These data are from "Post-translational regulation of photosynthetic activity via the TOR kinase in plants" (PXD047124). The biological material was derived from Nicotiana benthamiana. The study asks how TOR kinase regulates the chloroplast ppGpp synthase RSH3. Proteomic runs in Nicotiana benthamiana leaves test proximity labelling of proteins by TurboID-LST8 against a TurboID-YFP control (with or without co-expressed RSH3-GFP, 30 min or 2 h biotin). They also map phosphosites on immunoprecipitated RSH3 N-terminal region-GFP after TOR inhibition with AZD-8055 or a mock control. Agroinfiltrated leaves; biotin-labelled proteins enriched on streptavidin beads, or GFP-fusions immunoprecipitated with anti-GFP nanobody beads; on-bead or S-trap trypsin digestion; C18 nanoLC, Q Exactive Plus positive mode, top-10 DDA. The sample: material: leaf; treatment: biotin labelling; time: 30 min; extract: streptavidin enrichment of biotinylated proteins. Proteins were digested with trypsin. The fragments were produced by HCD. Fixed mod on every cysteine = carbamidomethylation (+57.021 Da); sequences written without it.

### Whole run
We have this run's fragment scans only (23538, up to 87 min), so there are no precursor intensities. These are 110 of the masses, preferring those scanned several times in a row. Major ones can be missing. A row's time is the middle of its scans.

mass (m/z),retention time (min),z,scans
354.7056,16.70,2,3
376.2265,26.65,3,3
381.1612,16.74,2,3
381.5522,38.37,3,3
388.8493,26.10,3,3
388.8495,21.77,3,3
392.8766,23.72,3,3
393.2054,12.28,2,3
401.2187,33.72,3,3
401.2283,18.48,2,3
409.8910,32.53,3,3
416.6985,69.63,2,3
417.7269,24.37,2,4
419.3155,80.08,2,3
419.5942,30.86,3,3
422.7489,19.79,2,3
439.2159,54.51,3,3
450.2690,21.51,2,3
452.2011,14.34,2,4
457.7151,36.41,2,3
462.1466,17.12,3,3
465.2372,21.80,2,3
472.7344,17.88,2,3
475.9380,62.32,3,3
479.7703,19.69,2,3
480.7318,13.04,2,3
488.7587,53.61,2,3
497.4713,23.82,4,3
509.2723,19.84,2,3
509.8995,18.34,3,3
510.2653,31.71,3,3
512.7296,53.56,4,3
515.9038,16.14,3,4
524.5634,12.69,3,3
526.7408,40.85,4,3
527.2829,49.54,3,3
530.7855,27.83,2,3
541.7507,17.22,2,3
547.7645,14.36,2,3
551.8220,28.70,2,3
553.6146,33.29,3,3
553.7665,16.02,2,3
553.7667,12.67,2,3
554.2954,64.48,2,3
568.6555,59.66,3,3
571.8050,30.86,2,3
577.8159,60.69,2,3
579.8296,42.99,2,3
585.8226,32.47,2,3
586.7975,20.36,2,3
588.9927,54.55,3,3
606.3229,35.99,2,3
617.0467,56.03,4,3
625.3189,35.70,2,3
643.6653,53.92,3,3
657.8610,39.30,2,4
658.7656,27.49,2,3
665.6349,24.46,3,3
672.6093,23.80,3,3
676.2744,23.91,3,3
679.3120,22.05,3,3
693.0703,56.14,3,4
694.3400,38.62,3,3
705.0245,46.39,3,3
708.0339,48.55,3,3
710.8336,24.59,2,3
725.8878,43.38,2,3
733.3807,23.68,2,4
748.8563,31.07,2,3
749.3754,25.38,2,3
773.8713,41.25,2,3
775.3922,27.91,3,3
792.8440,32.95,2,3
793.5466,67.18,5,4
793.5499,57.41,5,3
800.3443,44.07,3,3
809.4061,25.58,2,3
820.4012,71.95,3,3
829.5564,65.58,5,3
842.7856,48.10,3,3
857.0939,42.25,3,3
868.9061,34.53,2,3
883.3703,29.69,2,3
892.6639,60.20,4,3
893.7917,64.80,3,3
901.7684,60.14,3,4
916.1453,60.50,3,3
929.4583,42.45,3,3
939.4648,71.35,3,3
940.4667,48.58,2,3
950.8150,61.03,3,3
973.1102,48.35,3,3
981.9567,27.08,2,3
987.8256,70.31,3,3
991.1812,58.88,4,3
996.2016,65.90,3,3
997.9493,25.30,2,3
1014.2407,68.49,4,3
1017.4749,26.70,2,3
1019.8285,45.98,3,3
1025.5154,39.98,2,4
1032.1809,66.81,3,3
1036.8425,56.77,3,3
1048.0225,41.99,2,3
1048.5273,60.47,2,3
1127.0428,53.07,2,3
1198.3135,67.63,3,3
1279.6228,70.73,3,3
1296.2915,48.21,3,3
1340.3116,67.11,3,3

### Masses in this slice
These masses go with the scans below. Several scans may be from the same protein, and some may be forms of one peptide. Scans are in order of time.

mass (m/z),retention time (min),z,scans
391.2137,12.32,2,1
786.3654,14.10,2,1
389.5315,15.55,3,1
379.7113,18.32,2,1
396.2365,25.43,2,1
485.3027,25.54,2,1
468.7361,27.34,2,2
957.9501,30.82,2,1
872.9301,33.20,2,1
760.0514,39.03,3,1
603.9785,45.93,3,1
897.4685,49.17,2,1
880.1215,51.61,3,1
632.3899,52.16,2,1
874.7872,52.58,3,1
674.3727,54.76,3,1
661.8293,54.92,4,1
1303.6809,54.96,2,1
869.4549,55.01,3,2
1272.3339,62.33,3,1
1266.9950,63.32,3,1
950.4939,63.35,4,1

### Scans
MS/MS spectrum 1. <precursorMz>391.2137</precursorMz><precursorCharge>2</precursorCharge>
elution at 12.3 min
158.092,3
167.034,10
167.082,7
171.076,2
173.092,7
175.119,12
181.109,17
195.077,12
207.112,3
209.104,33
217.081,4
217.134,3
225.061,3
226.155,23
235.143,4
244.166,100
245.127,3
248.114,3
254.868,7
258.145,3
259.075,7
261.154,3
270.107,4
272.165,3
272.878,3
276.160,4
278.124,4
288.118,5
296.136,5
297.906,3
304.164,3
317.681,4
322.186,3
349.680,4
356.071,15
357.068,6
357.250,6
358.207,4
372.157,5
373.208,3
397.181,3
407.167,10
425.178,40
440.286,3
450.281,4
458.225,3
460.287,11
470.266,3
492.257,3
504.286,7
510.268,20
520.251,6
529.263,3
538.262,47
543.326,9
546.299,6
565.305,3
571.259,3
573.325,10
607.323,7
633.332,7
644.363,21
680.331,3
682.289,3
Proposed peptide: HASELPK
Confidence: 95%
Protein: Glutamine synthetase (LOC107766022, A0A1S3XKM0, Nicotiana tabacum)
Explained peaks: 181.109 -> a2+ | 209.104 -> b2+ | 217.081 -> int. SE | 226.155 -> y2-H2O+ | 244.166 -> y2+ | 270.107 -> int. ASE-H2O | 278.124 -> b3-H2O+ | 288.118 -> int. ASE | 296.136 -> b3+ | 357.250 -> y3+ | 397.181 -> a4+ | 407.167 -> b4-H2O+ | 425.178 -> b4+ | 510.268 -> a5+ | 520.251 -> b5-H2O+ | 538.262 -> b5+ | 573.325 -> y5+ | 644.363 -> y6+

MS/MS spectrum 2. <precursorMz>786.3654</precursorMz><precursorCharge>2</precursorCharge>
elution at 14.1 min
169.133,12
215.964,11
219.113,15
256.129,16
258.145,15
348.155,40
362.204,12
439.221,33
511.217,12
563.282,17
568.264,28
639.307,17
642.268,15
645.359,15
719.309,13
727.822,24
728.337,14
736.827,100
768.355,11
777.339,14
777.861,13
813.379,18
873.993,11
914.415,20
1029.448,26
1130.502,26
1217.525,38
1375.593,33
Proposed peptide: VPGTSTDTSYSNSQK
Confidence: 99%
Protein: RPM1-interacting protein 4-like isoform X1 (LOC104222435, A0A1U7WCM3, Nicotiana sylvestris)
Explained peaks: 169.133 -> a2+ | 256.129 -> int. PGT | 258.145 -> y2-NH3+ | 362.204 -> y3+ | 563.282 -> y5+ | 727.822 -> y14-H2O++ | 736.827 -> y14++ | 777.861 -> precursor-NH3++ | 813.379 -> y7+ | 914.415 -> y8+ | 1029.448 -> y9+ | 1130.502 -> y10+ | 1217.525 -> y11+ | 1375.593 -> y13+

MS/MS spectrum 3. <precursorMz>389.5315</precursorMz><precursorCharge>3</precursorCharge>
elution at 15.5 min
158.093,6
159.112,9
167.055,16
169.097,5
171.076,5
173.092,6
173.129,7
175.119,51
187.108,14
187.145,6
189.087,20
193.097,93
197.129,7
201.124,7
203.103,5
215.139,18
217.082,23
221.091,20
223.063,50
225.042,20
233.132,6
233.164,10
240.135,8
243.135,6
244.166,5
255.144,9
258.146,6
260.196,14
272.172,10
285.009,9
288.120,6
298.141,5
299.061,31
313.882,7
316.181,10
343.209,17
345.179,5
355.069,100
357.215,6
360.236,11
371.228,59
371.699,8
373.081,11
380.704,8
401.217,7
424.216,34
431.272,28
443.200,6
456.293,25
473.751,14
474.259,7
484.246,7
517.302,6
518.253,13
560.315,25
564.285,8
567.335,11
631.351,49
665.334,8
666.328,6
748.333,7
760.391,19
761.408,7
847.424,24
Proposed peptide: GYVSEAEAGKR
Confidence: 99%
Protein: NADPH-protochlorophyllide oxidoreductase (LOC104243880, A0A1U7YF67, Nicotiana sylvestris)
Explained peaks: 158.093 -> y1-NH3+ | 175.119 -> y1+ | 193.097 -> a2+ | 221.091 -> b2+ | 288.120 -> int. SEA | 316.181 -> y6++ | 343.209 -> y3-NH3+ | 360.236 -> y3+ | 371.699 -> y7-H2O++ | 380.704 -> y7++ | 424.216 -> y8++ | 431.272 -> y4+ | 473.751 -> y9++ | 560.315 -> y5+ | 631.351 -> y6+ | 760.391 -> y7+ | 847.424 -> y8+

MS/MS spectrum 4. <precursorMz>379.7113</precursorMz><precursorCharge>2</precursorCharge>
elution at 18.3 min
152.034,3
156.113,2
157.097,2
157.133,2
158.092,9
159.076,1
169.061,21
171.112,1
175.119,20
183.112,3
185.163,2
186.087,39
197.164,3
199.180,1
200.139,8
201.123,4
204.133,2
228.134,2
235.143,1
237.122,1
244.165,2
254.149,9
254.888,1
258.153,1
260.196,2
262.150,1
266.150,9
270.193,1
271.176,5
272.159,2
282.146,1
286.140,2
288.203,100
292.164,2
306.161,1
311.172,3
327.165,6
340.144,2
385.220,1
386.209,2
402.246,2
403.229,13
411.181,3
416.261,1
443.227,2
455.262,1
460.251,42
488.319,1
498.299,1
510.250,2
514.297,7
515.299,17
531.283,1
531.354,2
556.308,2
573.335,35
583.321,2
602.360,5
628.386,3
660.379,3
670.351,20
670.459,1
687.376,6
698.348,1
Proposed peptide: ANLGDLR
Confidence: 99%
Protein: NADPH-protochlorophyllide oxidoreductase (LOC104243880, A0A1U7YF67, Nicotiana sylvestris)
Explained peaks: 158.092 -> a2+ | 169.061 -> b2-NH3+ | 171.112 -> int. LG | 175.119 -> y1+ | 186.087 -> b2+ | 200.139 -> int. NL-CO | 228.134 -> int. NL | 270.193 -> y2-H2O+ | 271.176 -> a3+ | 282.146 -> b3-NH3+ | 286.140 -> int. LGD | 288.203 -> y2+ | 385.220 -> y3-H2O+ | 403.229 -> y3+ | 443.227 -> y4-NH3+ | 460.251 -> y4+ | 556.308 -> y5-NH3+ | 573.335 -> y5+ | 670.351 -> y6-NH3+ | 687.376 -> y6+

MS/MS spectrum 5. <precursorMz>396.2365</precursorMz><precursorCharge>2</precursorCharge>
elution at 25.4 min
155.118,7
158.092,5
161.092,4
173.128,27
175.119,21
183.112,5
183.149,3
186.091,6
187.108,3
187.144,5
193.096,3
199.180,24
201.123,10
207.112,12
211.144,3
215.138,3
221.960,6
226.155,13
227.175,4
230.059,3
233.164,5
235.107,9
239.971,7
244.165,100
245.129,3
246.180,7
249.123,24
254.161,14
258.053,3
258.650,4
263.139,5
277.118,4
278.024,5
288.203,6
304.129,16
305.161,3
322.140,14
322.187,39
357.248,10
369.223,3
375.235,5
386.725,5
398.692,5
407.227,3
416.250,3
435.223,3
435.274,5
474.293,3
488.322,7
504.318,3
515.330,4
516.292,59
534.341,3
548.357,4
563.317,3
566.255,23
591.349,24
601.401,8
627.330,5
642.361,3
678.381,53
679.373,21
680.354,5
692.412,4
Proposed peptide: LSSFLPK
Confidence: 98%
Protein: Probable 26S proteasome non-ATPase regulatory subunit 3 (21D7, P93768, Nicotiana tabacum)
Explained peaks: 173.128 -> a2+ | 183.112 -> b2-H2O+ | 201.123 -> b2+ | 226.155 -> y2-H2O+ | 244.165 -> y2+ | 304.129 -> int. SSF-H2O | 322.140 -> int. SSF | 357.248 -> y3+ | 407.227 -> a4+ | 435.223 -> b4+ | 504.318 -> y4+ | 591.349 -> y5+ | 678.381 -> y6+

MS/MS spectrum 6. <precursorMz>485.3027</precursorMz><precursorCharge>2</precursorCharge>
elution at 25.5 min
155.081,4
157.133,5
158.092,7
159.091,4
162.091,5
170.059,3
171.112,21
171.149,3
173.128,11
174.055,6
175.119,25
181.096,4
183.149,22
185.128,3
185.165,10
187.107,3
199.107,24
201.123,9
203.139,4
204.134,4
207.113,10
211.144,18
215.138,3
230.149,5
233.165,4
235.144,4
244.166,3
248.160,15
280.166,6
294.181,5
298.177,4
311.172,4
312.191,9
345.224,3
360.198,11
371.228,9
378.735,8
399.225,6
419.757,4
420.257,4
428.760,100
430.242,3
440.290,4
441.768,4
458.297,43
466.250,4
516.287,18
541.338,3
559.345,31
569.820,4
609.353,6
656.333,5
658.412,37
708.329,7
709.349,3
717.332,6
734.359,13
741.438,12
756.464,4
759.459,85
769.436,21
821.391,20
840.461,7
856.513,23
Proposed peptide: LPTVTPLTK
Confidence: 99%
Protein: 26S proteasome regulatory subunit 4 homolog A-like (LOC104247743, A0A1U7YTK3, Nicotiana sylvestris)
Explained peaks: 171.112 -> int. PT-CO | 173.128 -> int. TV-CO | 181.096 -> int. PT-H2O | 183.149 -> a2+ | 199.107 -> int. PT | 201.123 -> int. TV | 211.144 -> b2+ | 215.138 -> int. LT | 230.149 -> y2-H2O+ | 248.160 -> y2+ | 280.166 -> int. PTV-H2O | 294.181 -> b3-H2O+ | 298.177 -> int. PTV | 312.191 -> b3+ | 371.228 -> y7-H2O++ | 399.225 -> int. PTVT | 419.757 -> y8-H2O++ | 420.257 -> y8-H2O++ isotope | 428.760 -> y8++ | 440.290 -> y4-H2O+ | 458.297 -> y4+ | 541.338 -> y5-H2O+ | 559.345 -> y5+ | 658.412 -> y6+ | 759.459 -> y7+ | 856.513 -> y8+

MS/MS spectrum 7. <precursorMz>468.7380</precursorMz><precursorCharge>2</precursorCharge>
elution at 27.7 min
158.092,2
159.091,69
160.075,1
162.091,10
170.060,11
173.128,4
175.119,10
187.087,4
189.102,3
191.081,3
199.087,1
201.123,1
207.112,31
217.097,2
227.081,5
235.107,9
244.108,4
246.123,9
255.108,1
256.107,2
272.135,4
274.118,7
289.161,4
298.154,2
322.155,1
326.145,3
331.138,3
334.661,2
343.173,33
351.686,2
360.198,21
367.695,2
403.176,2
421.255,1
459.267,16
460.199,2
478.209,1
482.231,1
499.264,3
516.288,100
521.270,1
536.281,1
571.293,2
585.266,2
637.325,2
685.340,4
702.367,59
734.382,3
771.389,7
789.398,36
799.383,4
Proposed peptide: FSWGVANR
Confidence: 99%
Protein: Glutamine synthetase (LOC107766022, A0A1S3XKM0, Nicotiana tabacum)
Explained peaks: 158.092 -> y1-NH3+ | 159.091 -> immonium W | 175.119 -> y1+ | 207.112 -> a2+ | 217.097 -> b2-H2O+ | 235.107 -> b2+ | 244.108 -> int. WG | 246.123 -> int. SW-CO | 256.107 -> int. SW-H2O | 272.135 -> y2-NH3+ | 274.118 -> int. SW | 289.161 -> y2+ | 331.138 -> int. SWG | 343.173 -> y3-NH3+ | 351.686 -> y6++ | 360.198 -> y3+ | 403.176 -> b3-H2O+ | 459.267 -> y4+ | 460.199 -> b4-H2O+ | 478.209 -> b4+ | 499.264 -> y5-NH3+ | 516.288 -> y5+ | 685.340 -> y6-NH3+ | 702.367 -> y6+ | 771.389 -> y7-H2O+ | 789.398 -> y7+
Apparently also in the isolation window: SLPTDFVR, charge 2, m/z 467.75; its peaks: 201.123 -> b2+ | 421.255 -> y3+ | 536.281 -> y4+ | 637.325 -> y5+ | 734.382 -> y6+

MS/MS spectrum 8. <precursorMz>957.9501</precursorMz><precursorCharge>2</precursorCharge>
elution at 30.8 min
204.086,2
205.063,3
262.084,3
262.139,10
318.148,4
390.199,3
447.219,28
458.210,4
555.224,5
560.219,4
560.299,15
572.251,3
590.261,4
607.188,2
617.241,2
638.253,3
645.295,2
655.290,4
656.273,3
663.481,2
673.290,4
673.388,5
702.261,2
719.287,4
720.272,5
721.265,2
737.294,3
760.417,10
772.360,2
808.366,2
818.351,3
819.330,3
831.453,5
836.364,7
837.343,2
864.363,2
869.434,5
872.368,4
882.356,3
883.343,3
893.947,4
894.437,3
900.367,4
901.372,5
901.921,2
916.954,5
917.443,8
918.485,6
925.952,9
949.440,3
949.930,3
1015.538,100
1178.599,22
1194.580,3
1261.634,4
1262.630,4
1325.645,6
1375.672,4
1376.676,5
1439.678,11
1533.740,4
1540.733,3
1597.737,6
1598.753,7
Proposed peptide: LGM(ox)GTNM(ox)YPSASLLGQDK
Confidence: 99%
Protein: Plasma membrane ATPase (LOC104244523, A0A1U7YHG3, Nicotiana sylvestris)
Explained peaks: 205.063 -> int. GM(ox) | 262.084 -> int. NM(ox) | 262.139 -> y2+ | 318.148 -> b3+ | 390.199 -> y3+ | 447.219 -> y4+ | 458.210 -> b5-H2O+ | 560.299 -> y5+ | 572.251 -> b6-H2O+ | 590.261 -> b6+ | 673.388 -> y6+ | 719.287 -> b7-H2O+ | 720.272 -> b7-NH3+ | 737.294 -> b7+ | 760.417 -> y7+ | 831.453 -> y8+ | 836.364 -> b8-CH4SO+ | 882.356 -> b8-H2O+ | 900.367 -> b8+ | 918.485 -> y9+ | 925.952 -> precursor-CH4SO++ | 949.440 -> precursor-NH3++ | 1015.538 -> y10+ | 1178.599 -> y11+ | 1261.634 -> y12-CH4SO+ | 1262.630 -> y12-CH4SO+ isotope | 1325.645 -> y12+ | 1439.678 -> y13+ | 1540.733 -> y14+ | 1597.737 -> y15+ | 1598.753 -> y15+ isotope

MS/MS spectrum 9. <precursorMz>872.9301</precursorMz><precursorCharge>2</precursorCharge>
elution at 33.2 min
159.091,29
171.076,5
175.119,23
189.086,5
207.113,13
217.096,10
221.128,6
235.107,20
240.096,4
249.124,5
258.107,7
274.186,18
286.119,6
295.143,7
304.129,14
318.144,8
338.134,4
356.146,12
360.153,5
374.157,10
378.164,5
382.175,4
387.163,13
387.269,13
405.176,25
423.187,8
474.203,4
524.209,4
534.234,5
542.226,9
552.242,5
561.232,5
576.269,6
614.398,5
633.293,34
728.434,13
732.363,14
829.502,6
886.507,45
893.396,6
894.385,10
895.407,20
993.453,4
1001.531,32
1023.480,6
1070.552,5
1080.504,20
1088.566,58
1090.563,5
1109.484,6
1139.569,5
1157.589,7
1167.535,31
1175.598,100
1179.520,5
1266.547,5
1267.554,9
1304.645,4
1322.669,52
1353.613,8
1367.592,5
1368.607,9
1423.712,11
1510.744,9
Proposed peptide: FSSTFSSDGTNNLIVR
Confidence: 99%
Protein: Probable 26S proteasome non-ATPase regulatory subunit 3 (21D7, P93768, Nicotiana tabacum)
Explained peaks: 171.076 -> int. ST-H2O | 175.119 -> y1+ | 189.086 -> int. ST | 207.113 -> a2+ | 217.096 -> b2-H2O+ | 221.128 -> int. TF-CO | 235.107 -> b2+ | 249.124 -> int. TF | 274.186 -> y2+ | 304.129 -> b3-H2O+ | 387.163 -> int. GTNN | 387.269 -> y3+ | 405.176 -> b4-H2O+ | 423.187 -> b4+ | 552.242 -> b5-H2O+ | 614.398 -> y5+ | 728.434 -> y6+ | 886.507 -> y8+ | 1001.531 -> y9+ | 1070.552 -> y10-H2O+ | 1088.566 -> y10+ | 1157.589 -> y11-H2O+ | 1175.598 -> y11+ | 1304.645 -> y12-H2O+ | 1322.669 -> y12+ | 1423.712 -> y13+ | 1510.744 -> y14+

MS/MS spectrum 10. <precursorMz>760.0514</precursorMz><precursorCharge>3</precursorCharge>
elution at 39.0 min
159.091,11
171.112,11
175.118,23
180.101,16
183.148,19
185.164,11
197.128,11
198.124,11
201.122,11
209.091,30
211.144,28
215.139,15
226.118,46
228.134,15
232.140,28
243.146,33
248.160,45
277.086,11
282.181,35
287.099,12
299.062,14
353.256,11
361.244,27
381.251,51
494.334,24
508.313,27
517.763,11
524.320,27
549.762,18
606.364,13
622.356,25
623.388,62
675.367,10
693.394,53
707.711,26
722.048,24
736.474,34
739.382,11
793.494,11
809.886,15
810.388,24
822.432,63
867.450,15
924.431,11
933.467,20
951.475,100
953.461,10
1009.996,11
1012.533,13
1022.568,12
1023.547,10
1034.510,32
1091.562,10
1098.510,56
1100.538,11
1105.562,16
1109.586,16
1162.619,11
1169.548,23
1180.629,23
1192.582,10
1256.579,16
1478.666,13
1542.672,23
Proposed peptide: NKPLAVIGGGDSAM(ox)EEANFLTK
Confidence: 99%
Protein: Thioredoxin reductase (LOC104218868, A0A1U7W0E9, Nicotiana sylvestris)
Explained peaks: 171.112 -> int. AV | 183.148 -> int. PL-CO | 197.128 -> int. LT-H2O | 211.144 -> int. PL | 215.139 -> int. LT | 226.118 -> b2-NH3+ | 228.134 -> int. IGG | 243.146 -> b2+ | 248.160 -> y2+ | 277.086 -> int. M(ox)E | 282.181 -> int. PLA | 287.099 -> int. GGGD | 361.244 -> y3+ | 381.251 -> int. PLAV | 494.334 -> int. PLAVI | 508.313 -> y4+ | 517.763 -> y9-CH4SO++ | 524.320 -> b5+ | 549.762 -> y9++ | 606.364 -> b6-NH3+ | 622.356 -> y5+ | 623.388 -> b6+ | 693.394 -> y6+ | 736.474 -> b7+ | 793.494 -> b8+ | 822.432 -> y7+ | 933.467 -> y8-H2O+ | 951.475 -> y8+ | 1009.996 -> y20-NH3++ | 1022.568 -> b11+ | 1034.510 -> y9-CH4SO+ | 1098.510 -> y9+ | 1109.586 -> b12+ | 1162.619 -> b13-H2O+ | 1169.548 -> y10+ | 1180.629 -> b13+ | 1192.582 -> y11-CH4SO+ | 1256.579 -> y11+ | 1478.666 -> y15-CH4SO+ | 1542.672 -> y15+

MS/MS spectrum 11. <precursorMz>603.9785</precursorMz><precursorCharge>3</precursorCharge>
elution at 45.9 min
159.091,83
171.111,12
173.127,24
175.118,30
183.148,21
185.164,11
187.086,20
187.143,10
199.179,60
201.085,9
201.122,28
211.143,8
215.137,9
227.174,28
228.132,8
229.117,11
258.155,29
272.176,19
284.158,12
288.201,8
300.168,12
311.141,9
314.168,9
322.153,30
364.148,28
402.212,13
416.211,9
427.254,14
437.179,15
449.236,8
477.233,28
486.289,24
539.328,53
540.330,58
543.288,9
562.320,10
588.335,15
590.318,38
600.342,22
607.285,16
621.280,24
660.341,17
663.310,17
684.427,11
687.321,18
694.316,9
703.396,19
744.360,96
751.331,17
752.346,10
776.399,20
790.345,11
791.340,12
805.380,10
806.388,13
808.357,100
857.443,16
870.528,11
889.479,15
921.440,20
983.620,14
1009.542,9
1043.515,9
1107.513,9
Proposed peptide: IIAEYIWIGGSGIDM(ox)R
Confidence: 98%
Protein: Glutamine synthetase (LOC107766022, A0A1S3XKM0, Nicotiana tabacum)
Explained peaks: 159.091 -> immonium W | 175.118 -> y1+ | 199.179 -> a2+ | 227.174 -> b2+ | 228.132 -> int. IGG | 258.155 -> y2-CH4SO+ | 314.168 -> int. IAE | 322.153 -> y2+ | 364.148 -> int. AEY | 427.254 -> b4+ | 437.179 -> y3+ | 477.233 -> int. IAEY | 543.288 -> y5-CH4SO+ | 562.320 -> a5+ | 590.318 -> b5+ | 607.285 -> y5+ | 694.316 -> y6+ | 703.396 -> b6+ | 744.360 -> y8-CH4SO+ | 751.331 -> y7+ | 790.345 -> y8-H2O+ | 791.340 -> y8-NH3+ | 808.357 -> y8+ | 857.443 -> y9-CH4SO+ | 889.479 -> b7+ | 921.440 -> y9+ | 1043.515 -> y10-CH4SO+ | 1107.513 -> y10+

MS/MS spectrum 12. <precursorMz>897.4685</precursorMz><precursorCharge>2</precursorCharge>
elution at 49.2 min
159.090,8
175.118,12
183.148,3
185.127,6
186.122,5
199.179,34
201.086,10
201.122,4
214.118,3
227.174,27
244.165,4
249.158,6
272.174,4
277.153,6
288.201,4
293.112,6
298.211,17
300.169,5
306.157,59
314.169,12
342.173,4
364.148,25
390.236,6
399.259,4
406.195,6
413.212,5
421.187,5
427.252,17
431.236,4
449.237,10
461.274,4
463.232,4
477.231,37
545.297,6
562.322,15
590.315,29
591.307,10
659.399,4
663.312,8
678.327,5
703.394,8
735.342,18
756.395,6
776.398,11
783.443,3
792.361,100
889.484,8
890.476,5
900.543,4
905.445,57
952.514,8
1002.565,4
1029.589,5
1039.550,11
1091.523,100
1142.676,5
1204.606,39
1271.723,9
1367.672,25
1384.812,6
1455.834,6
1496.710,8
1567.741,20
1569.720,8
Relative to scan 11, this peptide measures about 15.99 Da lighter. Recurring here: that scan's b2+, b4+, b5+, b6+, b7+ and y1+. Shifted by that mass: scan 11's y2+ to 306.157, y3+ to 421.187, y7+ to 735.342, y8+ to 792.361, y9+ to 905.445.
Proposed peptide: IIAEYIWIGGSGIDMR
Confidence: 99%
Protein: Glutamine synthetase (LOC107766022, A0A1S3XKM0, Nicotiana tabacum)
Explained peaks: 159.090 -> immonium W | 175.118 -> y1+ | 185.127 -> int. IA | 199.179 -> a2+ | 201.086 -> int. AE | 227.174 -> b2+ | 249.158 -> int. YI-CO | 272.174 -> int. IW-CO | 277.153 -> int. YI | 293.112 -> int. EY | 298.211 -> b3+ | 300.169 -> int. IW | 306.157 -> y2+ | 314.169 -> int. IAE | 364.148 -> int. AEY | 399.259 -> a4+ | 406.195 -> int. EYI | 421.187 -> y3+ | 427.252 -> b4+ | 463.232 -> int. YIW | 477.231 -> int. IAEY | 562.322 -> a5+ | 590.315 -> b5+ | 703.394 -> b6+ | 735.342 -> y7+ | 792.361 -> y8+ | 889.484 -> b7+ | 905.445 -> y9+ | 1002.565 -> b8+ | 1091.523 -> y10+ | 1204.606 -> y11+ | 1367.672 -> y12+ | 1496.710 -> y13+ | 1567.741 -> y14+

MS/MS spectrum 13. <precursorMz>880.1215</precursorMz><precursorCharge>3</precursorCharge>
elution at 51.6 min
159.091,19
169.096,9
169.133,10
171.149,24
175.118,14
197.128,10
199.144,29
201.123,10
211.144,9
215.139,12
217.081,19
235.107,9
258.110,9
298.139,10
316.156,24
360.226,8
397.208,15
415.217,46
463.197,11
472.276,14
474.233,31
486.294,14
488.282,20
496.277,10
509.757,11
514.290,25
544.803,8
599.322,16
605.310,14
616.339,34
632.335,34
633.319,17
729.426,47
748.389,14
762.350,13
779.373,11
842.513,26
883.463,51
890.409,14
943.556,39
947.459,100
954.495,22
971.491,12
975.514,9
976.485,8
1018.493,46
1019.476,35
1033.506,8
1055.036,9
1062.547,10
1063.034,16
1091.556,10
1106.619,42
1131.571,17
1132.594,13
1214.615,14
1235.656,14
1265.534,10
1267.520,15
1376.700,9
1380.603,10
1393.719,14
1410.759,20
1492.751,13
Proposed peptide: VVSEVPW(diox)FGIEQEYTLLQQNVK
Confidence: 85%
Protein: Glutamine synthetase (LOC107766022, A0A1S3XKM0, Nicotiana tabacum)
Explained peaks: 159.091 -> immonium W | 171.149 -> a2+ | 199.144 -> b2+ | 360.226 -> y3+ | 397.208 -> b4-H2O+ | 415.217 -> b4+ | 463.197 -> int. PW(diox)F | 472.276 -> y8++ | 486.294 -> a5+ | 488.282 -> y4+ | 496.277 -> b5-H2O+ | 514.290 -> b5+ | 544.803 -> y9-H2O++ | 599.322 -> y5-NH3+ | 616.339 -> y5+ | 729.426 -> y6+ | 762.350 -> int. PW(diox)FGIE | 842.513 -> y7+ | 943.556 -> y8+ | 976.485 -> b8+ | 1033.506 -> b9+ | 1063.034 -> y17++ | 1106.619 -> y9+ | 1235.656 -> y10+ | 1492.751 -> y12+

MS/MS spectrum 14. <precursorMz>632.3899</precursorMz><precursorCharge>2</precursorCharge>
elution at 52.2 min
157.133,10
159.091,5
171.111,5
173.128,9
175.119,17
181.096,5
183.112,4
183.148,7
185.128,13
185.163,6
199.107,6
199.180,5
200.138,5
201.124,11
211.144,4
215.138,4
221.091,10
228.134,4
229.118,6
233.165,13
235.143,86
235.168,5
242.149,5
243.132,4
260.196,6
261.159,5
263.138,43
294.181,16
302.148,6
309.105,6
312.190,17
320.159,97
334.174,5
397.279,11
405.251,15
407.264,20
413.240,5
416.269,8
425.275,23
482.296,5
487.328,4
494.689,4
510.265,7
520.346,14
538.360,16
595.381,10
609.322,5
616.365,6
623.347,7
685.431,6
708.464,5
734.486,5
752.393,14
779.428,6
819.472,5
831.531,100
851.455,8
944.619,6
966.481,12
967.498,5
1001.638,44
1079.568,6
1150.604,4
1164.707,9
Proposed peptide: VYGLPTLILFK
Confidence: 99%
Protein: Thioredoxin X, chloroplastic (LOC104219821, A0A1U7VV70, Nicotiana sylvestris)
Explained peaks: 171.111 -> int. GL | 181.096 -> int. PT-H2O | 183.148 -> int. LP-CO | 199.107 -> int. PT | 211.144 -> int. LP | 215.138 -> int. TL | 221.091 -> int. YG | 233.165 -> int. LF-CO | 235.143 -> a2+ | 261.159 -> int. LF | 263.138 -> b2+ | 294.181 -> y2+ | 302.148 -> b3-H2O+ | 312.190 -> int. LPT | 320.159 -> b3+ | 334.174 -> int. YGL | 407.264 -> y3+ | 416.269 -> y7++ | 425.275 -> int. LPTL | 487.328 -> int. LILF | 520.346 -> y4+ | 538.360 -> int. PTLIL | 685.431 -> int. PTLILF | 734.486 -> y6+ | 831.531 -> y7+ | 944.619 -> y8+ | 1001.638 -> y9+ | 1164.707 -> y10+

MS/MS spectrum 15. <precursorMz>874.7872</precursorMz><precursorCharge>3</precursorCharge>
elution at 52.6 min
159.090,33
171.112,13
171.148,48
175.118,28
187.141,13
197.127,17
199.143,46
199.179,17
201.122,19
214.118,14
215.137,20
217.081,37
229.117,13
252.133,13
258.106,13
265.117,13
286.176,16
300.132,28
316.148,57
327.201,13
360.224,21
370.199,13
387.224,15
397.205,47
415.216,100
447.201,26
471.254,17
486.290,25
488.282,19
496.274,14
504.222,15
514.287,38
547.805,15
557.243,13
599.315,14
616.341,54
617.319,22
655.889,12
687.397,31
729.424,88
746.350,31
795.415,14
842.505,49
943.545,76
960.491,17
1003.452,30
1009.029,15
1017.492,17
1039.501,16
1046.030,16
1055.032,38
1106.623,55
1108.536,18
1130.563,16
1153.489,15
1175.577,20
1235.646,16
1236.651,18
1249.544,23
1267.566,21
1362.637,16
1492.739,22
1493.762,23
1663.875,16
Relative to scan 13, this peptide measures about 16.00 Da lighter. Recurring here: that scan's y4+, y5+, y6+, y7+, y8+, y9+, y10+ and y12+. Moved by the same mass, divided by the ion's charge: that scan's b8+ to 960.491, b9+ to 1017.492, y17++ to 1055.032.
Proposed peptide: VVSEVPW(ox)FGIEQEYTLLQQNVK
Confidence: 70%
Runners-up: VVSEVP(ox)WFGIEQEYTLLQQNVK - 5%
Protein: Glutamine synthetase (LOC107766022, A0A1S3XKM0, Nicotiana tabacum), if the peptide is right
Explained peaks, assuming the first: 159.090 -> immonium W | 171.112 -> int. GI | 171.148 -> a2+ | 197.127 -> int. VP | 199.143 -> b2+ | 201.122 -> int. EV-CO | 214.118 -> int. NV | 215.137 -> int. TL | 217.081 -> int. SE | 229.117 -> int. EV | 258.106 -> int. EQ | 265.117 -> int. YT | 286.176 -> b3+ | 300.132 -> int. PW(ox) | 316.148 -> int. VSE | 360.224 -> y3+ | 387.224 -> a4+ | 397.205 -> b4-H2O+ | 415.216 -> b4+ | 447.201 -> int. PW(ox)F | 471.254 -> y4-NH3+ | 486.290 -> a5+ | 488.282 -> y4+ | 496.274 -> b5-H2O+ | 504.222 -> int. PW(ox)FG | 514.287 -> b5+ | 599.315 -> y5-NH3+ | 616.341 -> y5+ | 729.424 -> y6+ | 746.350 -> int. PW(ox)FGIE | 795.415 -> b7-H2O+ | 842.505 -> y7+ | 943.545 -> y8+ | 960.491 -> b8+ | 1017.492 -> b9+ | 1046.030 -> y17-H2O++ | 1055.032 -> y17++ | 1106.623 -> y9+ | 1235.646 -> y10+ | 1236.651 -> y10+ isotope | 1492.739 -> y12+

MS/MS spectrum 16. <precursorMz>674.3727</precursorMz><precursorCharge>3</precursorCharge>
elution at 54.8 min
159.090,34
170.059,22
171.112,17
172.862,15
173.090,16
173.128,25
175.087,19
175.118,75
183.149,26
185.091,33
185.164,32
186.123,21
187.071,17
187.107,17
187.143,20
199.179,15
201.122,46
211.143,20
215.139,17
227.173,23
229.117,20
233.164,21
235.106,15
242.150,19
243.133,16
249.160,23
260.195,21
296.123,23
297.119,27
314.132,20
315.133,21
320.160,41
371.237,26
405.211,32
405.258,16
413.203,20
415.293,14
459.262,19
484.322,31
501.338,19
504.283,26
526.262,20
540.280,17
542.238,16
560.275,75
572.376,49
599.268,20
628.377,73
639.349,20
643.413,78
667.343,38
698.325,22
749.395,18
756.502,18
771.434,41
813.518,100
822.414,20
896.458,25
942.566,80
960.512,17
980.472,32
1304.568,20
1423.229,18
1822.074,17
Proposed peptide: VGYIAYPSEVEGLAAQLLK
Confidence: 99%
Protein: Bifunctional aspartate aminotransferase and glutamate/aspartate-prephenate aminotransferase (LOC104216958, A0A1U7VSP8, Nicotiana sylvestris)
Explained peaks: 187.143 -> y3++ | 242.150 -> int. GLA | 260.195 -> y2+ | 296.123 -> int. PSE-H2O | 314.132 -> int. PSE | 320.160 -> b3+ | 405.211 -> int. GYIA | 413.203 -> int. PSEV | 501.338 -> y4+ | 504.283 -> b5+ | 572.376 -> y5+ | 599.268 -> int. PSEVEG | 639.349 -> a6+ | 643.413 -> y6+ | 667.343 -> b6+ | 756.502 -> y7+ | 813.518 -> y8+ | 942.566 -> y9+ | 980.472 -> b9+

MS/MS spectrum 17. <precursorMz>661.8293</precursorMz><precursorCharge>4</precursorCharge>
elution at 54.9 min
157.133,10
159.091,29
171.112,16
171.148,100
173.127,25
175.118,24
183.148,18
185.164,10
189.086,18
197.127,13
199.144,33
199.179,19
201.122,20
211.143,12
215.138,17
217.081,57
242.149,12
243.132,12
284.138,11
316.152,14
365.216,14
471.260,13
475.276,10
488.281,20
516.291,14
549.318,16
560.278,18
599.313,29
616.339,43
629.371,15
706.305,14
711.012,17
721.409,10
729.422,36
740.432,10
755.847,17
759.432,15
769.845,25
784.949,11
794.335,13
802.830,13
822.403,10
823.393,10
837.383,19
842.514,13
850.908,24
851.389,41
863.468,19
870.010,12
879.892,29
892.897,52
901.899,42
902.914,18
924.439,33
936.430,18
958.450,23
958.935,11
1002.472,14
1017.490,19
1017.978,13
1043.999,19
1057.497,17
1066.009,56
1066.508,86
Proposed peptide: VVSEVPWFGIEQEYTLLQQNVK and a calcium ion in place of two protons (+37.947 Da), position not fixed by the fragments
Confidence: 40%
Protein: Glutamine synthetase (LOC107766022, A0A1S3XKM0, Nicotiana tabacum), if the peptide is right
Explained peaks: 159.091 -> immonium W | 171.148 -> a2+ | 199.144 -> b2+ | 316.152 -> int. VSE | 365.216 -> y6++ | 471.260 -> y4-NH3+ | 488.281 -> y4+ | 599.313 -> y5-NH3+ | 616.339 -> y5+ | 729.422 -> y6+ | 822.403 -> y13++ | 842.514 -> y7+ | 850.908 -> y14++ | 924.439 -> y15++ | 1017.490 -> y16++ | 1057.497 -> y17-NH3++ | 1066.009 -> y17++ | 1066.508 -> y17++ isotope

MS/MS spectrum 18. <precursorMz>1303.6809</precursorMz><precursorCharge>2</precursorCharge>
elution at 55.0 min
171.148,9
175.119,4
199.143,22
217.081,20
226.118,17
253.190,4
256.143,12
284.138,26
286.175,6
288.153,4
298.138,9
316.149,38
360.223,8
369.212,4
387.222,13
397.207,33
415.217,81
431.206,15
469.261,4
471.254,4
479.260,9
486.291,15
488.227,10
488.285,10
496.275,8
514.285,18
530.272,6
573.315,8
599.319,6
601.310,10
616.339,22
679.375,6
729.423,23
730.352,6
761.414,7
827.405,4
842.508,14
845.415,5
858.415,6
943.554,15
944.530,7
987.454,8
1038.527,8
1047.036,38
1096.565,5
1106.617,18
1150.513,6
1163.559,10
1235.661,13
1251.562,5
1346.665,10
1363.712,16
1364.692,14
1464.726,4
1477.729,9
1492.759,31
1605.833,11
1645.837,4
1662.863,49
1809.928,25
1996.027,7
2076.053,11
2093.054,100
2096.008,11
Against scan 13, this peptide measures about 32.00 Da lighter. The peaks in common include scan 13's y4+, y5+, y6+, y7+, y8+, y9+, y10+ and y12+. Moved by the same mass, divided by the ion's charge: that scan's y17++ to 1047.036.
Proposed peptide: VVSEVPWFGIEQEYTLLQQNVK
Confidence: 99%
Protein: Glutamine synthetase (LOC107766022, A0A1S3XKM0, Nicotiana tabacum)
Explained peaks: 171.148 -> a2+ | 199.143 -> b2+ | 217.081 -> int. SE | 256.143 -> int. PW-CO | 284.138 -> int. PW | 286.175 -> b3+ | 298.138 -> int. VSE-H2O | 316.149 -> int. VSE | 360.223 -> y3+ | 387.222 -> a4+ | 397.207 -> b4-H2O+ | 415.217 -> b4+ | 431.206 -> int. PWF | 471.254 -> y4-NH3+ | 486.291 -> a5+ | 488.227 -> int. PWFG | 488.285 -> y4+ | 496.275 -> b5-H2O+ | 514.285 -> b5+ | 530.272 -> int. VPWF | 601.310 -> int. PWFGI | 616.339 -> y5+ | 729.423 -> y6+ | 730.352 -> int. PWFGIE | 842.508 -> y7+ | 943.554 -> y8+ | 1038.527 -> y17-NH3++ | 1047.036 -> y17++ | 1096.565 -> y18++ | 1106.617 -> y9+ | 1235.661 -> y10+ | 1363.712 -> y11+ | 1492.759 -> y12+ | 1605.833 -> y13+ | 1645.837 -> y14-NH3+ | 1662.863 -> y14+ | 1809.928 -> y15+ | 1996.027 -> y16+ | 2076.053 -> y17-NH3+ | 2093.054 -> y17+

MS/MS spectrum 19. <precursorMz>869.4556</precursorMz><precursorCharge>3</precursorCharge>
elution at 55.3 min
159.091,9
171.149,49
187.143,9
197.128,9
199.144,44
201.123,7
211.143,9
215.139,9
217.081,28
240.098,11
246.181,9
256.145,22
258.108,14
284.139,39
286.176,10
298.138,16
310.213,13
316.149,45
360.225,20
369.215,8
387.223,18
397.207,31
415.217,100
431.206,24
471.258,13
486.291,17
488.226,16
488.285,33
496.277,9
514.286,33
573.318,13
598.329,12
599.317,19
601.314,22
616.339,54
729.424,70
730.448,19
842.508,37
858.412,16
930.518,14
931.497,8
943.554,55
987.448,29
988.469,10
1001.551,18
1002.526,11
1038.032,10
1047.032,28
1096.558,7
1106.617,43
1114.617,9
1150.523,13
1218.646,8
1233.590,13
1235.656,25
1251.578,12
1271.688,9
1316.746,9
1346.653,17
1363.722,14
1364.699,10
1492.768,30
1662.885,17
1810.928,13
Same neutral mass as scan 18, in a different charge state and at about the same time. Recurring here: scan 18's y6+, y7+, y8+, y9+, y10+, y11+, y12+ and y17++.
Proposed peptide: VVSEVPWFGIEQEYTLLQQNVK
Confidence: 99%
Protein: Glutamine synthetase (LOC107766022, A0A1S3XKM0, Nicotiana tabacum)
Explained peaks: 159.091 -> immonium W | 171.149 -> a2+ | 187.143 -> int. TL-CO | 197.128 -> int. VP | 199.144 -> b2+ | 215.139 -> int. TL | 217.081 -> int. SE | 240.098 -> int. EQ-H2O | 246.181 -> y2+ | 256.145 -> int. PW-CO | 258.108 -> int. EQ | 284.139 -> int. PW | 286.176 -> b3+ | 298.138 -> int. VSE-H2O | 316.149 -> int. VSE | 360.225 -> y3+ | 387.223 -> a4+ | 397.207 -> b4-H2O+ | 415.217 -> b4+ | 431.206 -> int. PWF | 471.258 -> y4-NH3+ | 486.291 -> a5+ | 488.226 -> int. PWFG | 488.285 -> y4+ | 496.277 -> b5-H2O+ | 514.286 -> b5+ | 599.317 -> y5-NH3+ | 601.314 -> int. PWFGI | 616.339 -> y5+ | 729.424 -> y6+ | 842.508 -> y7+ | 943.554 -> y8+ | 1038.032 -> y17-H2O++ | 1047.032 -> y17++ | 1106.617 -> y9+ | 1218.646 -> y10-NH3+ | 1235.656 -> y10+ | 1363.722 -> y11+ | 1492.768 -> y12+

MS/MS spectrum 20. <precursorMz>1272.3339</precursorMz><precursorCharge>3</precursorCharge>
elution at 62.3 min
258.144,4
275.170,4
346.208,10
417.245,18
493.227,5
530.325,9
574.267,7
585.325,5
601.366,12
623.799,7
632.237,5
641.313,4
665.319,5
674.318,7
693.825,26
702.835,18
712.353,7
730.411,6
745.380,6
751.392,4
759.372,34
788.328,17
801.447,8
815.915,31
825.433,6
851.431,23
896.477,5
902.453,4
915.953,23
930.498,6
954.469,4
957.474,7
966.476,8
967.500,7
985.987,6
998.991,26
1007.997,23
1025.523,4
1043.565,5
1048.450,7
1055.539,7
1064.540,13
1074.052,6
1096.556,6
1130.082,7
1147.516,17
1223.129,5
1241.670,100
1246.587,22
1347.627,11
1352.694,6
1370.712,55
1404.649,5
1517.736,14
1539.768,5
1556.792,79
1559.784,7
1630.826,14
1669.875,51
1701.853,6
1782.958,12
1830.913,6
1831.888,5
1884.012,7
Proposed peptide: RPASNM(ox)DPYVVTGLLAETTILWEPTLEAEALAAQK
Confidence: 90%
Protein: Glutamine synthetase (LOC107766022, A0A1S3XKM0, Nicotiana tabacum)
Explained peaks: 258.144 -> y2-NH3+ | 275.170 -> y2+ | 346.208 -> y3+ | 417.245 -> y4+ | 530.325 -> y5+ | 574.267 -> b10++ | 601.366 -> y6+ | 623.799 -> b11++ | 632.237 -> int. PASNM(ox)D | 641.313 -> int. PTLEAE | 665.319 -> b12-H2O++ | 674.318 -> b12++ | 693.825 -> b13-H2O++ | 702.835 -> b13++ | 730.411 -> y7+ | 759.372 -> b14++ | 788.328 -> b7+ | 801.447 -> y8+ | 815.915 -> b15++ | 851.431 -> b16++ | 915.953 -> b17++ | 930.498 -> y9+ | 957.474 -> b18-H2O++ | 966.476 -> b18++ | 1007.997 -> b19-H2O++ | 1043.565 -> y10+ | 1048.450 -> b9+ | 1064.540 -> b20-H2O++ | 1130.082 -> b21++ | 1147.516 -> b10+ | 1223.129 -> b22++ | 1241.670 -> y12+ | 1246.587 -> b11+ | 1347.627 -> b12+ | 1352.694 -> y13-H2O+ | 1370.712 -> y13+ | 1404.649 -> b13+ | 1517.736 -> b14+ | 1539.768 -> y14-NH3+ | 1556.792 -> y14+ | 1630.826 -> b15+ | 1669.875 -> y15+ | 1701.853 -> b16+ | 1782.958 -> y16+ | 1830.913 -> b17+ | 1884.012 -> y17+

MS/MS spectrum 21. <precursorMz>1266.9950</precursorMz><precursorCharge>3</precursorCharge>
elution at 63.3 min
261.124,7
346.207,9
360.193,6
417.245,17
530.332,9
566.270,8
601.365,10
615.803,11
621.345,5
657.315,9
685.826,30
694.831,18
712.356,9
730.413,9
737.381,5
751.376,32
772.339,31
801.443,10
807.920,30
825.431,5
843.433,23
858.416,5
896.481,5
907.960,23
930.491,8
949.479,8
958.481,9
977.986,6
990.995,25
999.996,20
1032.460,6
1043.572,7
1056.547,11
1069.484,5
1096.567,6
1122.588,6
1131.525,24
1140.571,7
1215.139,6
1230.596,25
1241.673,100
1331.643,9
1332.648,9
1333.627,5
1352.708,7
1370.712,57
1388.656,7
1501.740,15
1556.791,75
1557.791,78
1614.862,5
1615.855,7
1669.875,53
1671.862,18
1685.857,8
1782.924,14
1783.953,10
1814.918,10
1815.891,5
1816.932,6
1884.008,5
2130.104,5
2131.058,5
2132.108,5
Relative to scan 20, the neutral mass is about 16.02 Da lighter. Shared peaks include that scan's y8+, y9+, y10+, y12+, y13+, y14+, y15+ and y17+. Shifted by that mass, divided by the ion's charge: that scan's b10++ to 566.270, b11+ to 1230.596, b11++ to 615.803, b13+ to 1388.656, b13++ to 694.831.
Proposed peptide: RPASNMDPYVVTGLLAETTILWEPTLEAEALAAQK
Confidence: 99%
Protein: Glutamine synthetase (LOC107766022, A0A1S3XKM0, Nicotiana tabacum)
Explained peaks: 261.124 -> int. PY | 346.207 -> y3+ | 360.193 -> int. PYV | 417.245 -> y4+ | 530.332 -> y5+ | 566.270 -> b10++ | 601.365 -> y6+ | 615.803 -> b11++ | 621.345 -> y12++ | 657.315 -> b6+ | 685.826 -> b13-H2O++ | 694.831 -> b13++ | 730.413 -> y7+ | 751.376 -> b14++ | 772.339 -> b7+ | 801.443 -> y8+ | 807.920 -> b15++ | 843.433 -> b16++ | 907.960 -> b17++ | 930.491 -> y9+ | 949.479 -> b18-H2O++ | 958.481 -> b18++ | 999.996 -> b19-H2O++ | 1032.460 -> b9+ | 1043.572 -> y10+ | 1056.547 -> b20-H2O++ | 1131.525 -> b10+ | 1215.139 -> b22++ | 1230.596 -> b11+ | 1241.673 -> y12+ | 1331.643 -> b12+ | 1332.648 -> b12+ isotope | 1352.708 -> y13-H2O+ | 1370.712 -> y13+ | 1388.656 -> b13+ | 1501.740 -> b14+ | 1556.791 -> y14+ | 1557.791 -> y14+ isotope | 1669.875 -> y15+ | 1685.857 -> b16+ | 1814.918 -> b17+ | 1884.008 -> y17+ | 2130.104 -> b20+

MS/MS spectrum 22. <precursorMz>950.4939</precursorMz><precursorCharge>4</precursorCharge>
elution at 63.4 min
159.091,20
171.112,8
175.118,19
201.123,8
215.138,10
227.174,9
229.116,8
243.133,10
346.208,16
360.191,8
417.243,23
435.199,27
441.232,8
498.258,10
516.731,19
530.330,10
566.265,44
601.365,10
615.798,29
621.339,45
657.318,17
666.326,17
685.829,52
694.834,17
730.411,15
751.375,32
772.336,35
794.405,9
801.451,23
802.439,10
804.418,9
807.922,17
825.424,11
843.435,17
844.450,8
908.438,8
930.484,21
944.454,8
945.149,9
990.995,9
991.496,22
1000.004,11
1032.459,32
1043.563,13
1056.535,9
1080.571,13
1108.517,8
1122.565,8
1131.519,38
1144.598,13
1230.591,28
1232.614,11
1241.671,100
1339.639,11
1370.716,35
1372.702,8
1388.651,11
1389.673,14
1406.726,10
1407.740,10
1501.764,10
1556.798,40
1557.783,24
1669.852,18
Same neutral mass as scan 21, at another charge and at about the same time. Recurring here: scan 21's y8+, y9+, y10+, y12+, y12++, y13+, y14+ and y15+.
Proposed peptide: RPASNMDPYVVTGLLAETTILWEPTLEAEALAAQK
Confidence: 99%
Protein: Glutamine synthetase (LOC107766022, A0A1S3XKM0, Nicotiana tabacum)
Explained peaks: 159.091 -> immonium W | 171.112 -> int. GL | 201.123 -> int. VT | 215.138 -> int. TI | 227.174 -> int. LL | 243.133 -> int. LE | 346.208 -> y3+ | 360.191 -> int. PYV | 417.243 -> y4+ | 435.199 -> b8++ | 441.232 -> int. EPTL | 516.731 -> b9++ | 530.330 -> y5+ | 566.265 -> b10++ | 601.365 -> y6+ | 615.798 -> b11++ | 621.339 -> y12++ | 657.318 -> b6+ | 666.326 -> b12++ | 685.829 -> b13-H2O++ | 694.834 -> b13++ | 730.411 -> y7+ | 751.375 -> b14++ | 772.336 -> b7+ | 801.451 -> y8+ | 807.922 -> b15++ | 843.435 -> b16++ | 930.484 -> y9+ | 1000.004 -> b19-H2O++ | 1032.459 -> b9+ | 1043.563 -> y10+ | 1056.535 -> b20-H2O++ | 1131.519 -> b10+ | 1230.591 -> b11+ | 1241.671 -> y12+ | 1370.716 -> y13+ | 1388.651 -> b13+ | 1501.764 -> b14+ | 1556.798 -> y14+ | 1669.852 -> y15+

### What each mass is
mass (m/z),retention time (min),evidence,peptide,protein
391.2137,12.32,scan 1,HASELPK,Glutamine synthetase (A0A1S3XKM0)
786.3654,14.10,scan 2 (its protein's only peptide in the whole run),VPGTSTDTSYSNSQK,RPM1-interacting protein 4-like isoform X1 (A0A1U7WCM3) (rests on one peptide)
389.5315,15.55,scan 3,GYVSEAEAGKR,NADPH-protochlorophyllide oxidoreductase (A0A1U7YF67)
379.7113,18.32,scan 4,ANLGDLR,NADPH-protochlorophyllide oxidoreductase (A0A1U7YF67)
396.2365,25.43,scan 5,LSSFLPK,21D7
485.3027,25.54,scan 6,LPTVTPLTK,26S proteasome regulatory subunit 4 homolog A-like (A0A1U7YTK3)
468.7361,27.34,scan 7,FSWGVANR,Glutamine synthetase (A0A1S3XKM0)
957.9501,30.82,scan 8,LGM(ox)GTNM(ox)YPSASLLGQDK,Plasma membrane ATPase (A0A1U7YHG3)
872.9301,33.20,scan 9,FSSTFSSDGTNNLIVR,21D7
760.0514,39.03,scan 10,NKPLAVIGGGDSAM(ox)EEANFLTK,Thioredoxin reductase (A0A1U7W0E9)
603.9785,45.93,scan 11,IIAEYIWIGGSGIDM(ox)R,Glutamine synthetase (A0A1S3XKM0)
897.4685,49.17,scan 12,IIAEYIWIGGSGIDMR,Glutamine synthetase (A0A1S3XKM0)
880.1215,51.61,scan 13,VVSEVPW(diox)FGIEQEYTLLQQNVK,Glutamine synthetase (A0A1S3XKM0)
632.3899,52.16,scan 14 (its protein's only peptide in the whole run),VYGLPTLILFK,"Thioredoxin X, chloroplastic (A0A1U7VV70) (rests on one peptide)"
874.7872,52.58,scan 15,VVSEVPW(ox)FGIEQEYTLLQQNVK (uncertain),"Glutamine synthetase (A0A1S3XKM0), if the peptide is right"
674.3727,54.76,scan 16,VGYIAYPSEVEGLAAQLLK,Bifunctional aspartate aminotransferase and glutamate/aspartate-prephenate aminotransferase (A0A1U7VSP8)
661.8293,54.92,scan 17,"VVSEVPWFGIEQEYTLLQQNVK plus a calcium ion in place of two protons (+37.947 Da), site not determined (only a guess)","Glutamine synthetase (A0A1S3XKM0), if the peptide is right"
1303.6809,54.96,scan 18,VVSEVPWFGIEQEYTLLQQNVK,Glutamine synthetase (A0A1S3XKM0)
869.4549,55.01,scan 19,VVSEVPWFGIEQEYTLLQQNVK,Glutamine synthetase (A0A1S3XKM0)
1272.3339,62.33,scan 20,RPASNM(ox)DPYVVTGLLAETTILWEPTLEAEALAAQK,Glutamine synthetase (A0A1S3XKM0)
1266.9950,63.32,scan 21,RPASNMDPYVVTGLLAETTILWEPTLEAEALAAQK,Glutamine synthetase (A0A1S3XKM0)
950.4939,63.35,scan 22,RPASNMDPYVVTGLLAETTILWEPTLEAEALAAQK,Glutamine synthetase (A0A1S3XKM0)

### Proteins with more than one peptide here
- Scans 1, 7, 11, 12, 13, 18, 19, 20, 21 and 22: 5 peptides of Glutamine synthetase (LOC107766022, A0A1S3XKM0, Nicotiana tabacum). These scans cover residues 79-94, 106-112, 179-200, 364-371 and 393-427 of its 432 residues. Scans 15 and 17 may belong here too.
- Scans 3 and 4: 2 peptides of NADPH-protochlorophyllide oxidoreductase (LOC104243880, A0A1U7YF67, Nicotiana sylvestris). These scans cover residues 242-248 and 335-345 of its 399 residues.
- Scans 5 and 9: 2 peptides of Probable 26S proteasome non-ATPase regulatory subunit 3 (21D7, P93768, Nicotiana tabacum). These scans cover residues 85-91 and 335-350 of its 488 residues.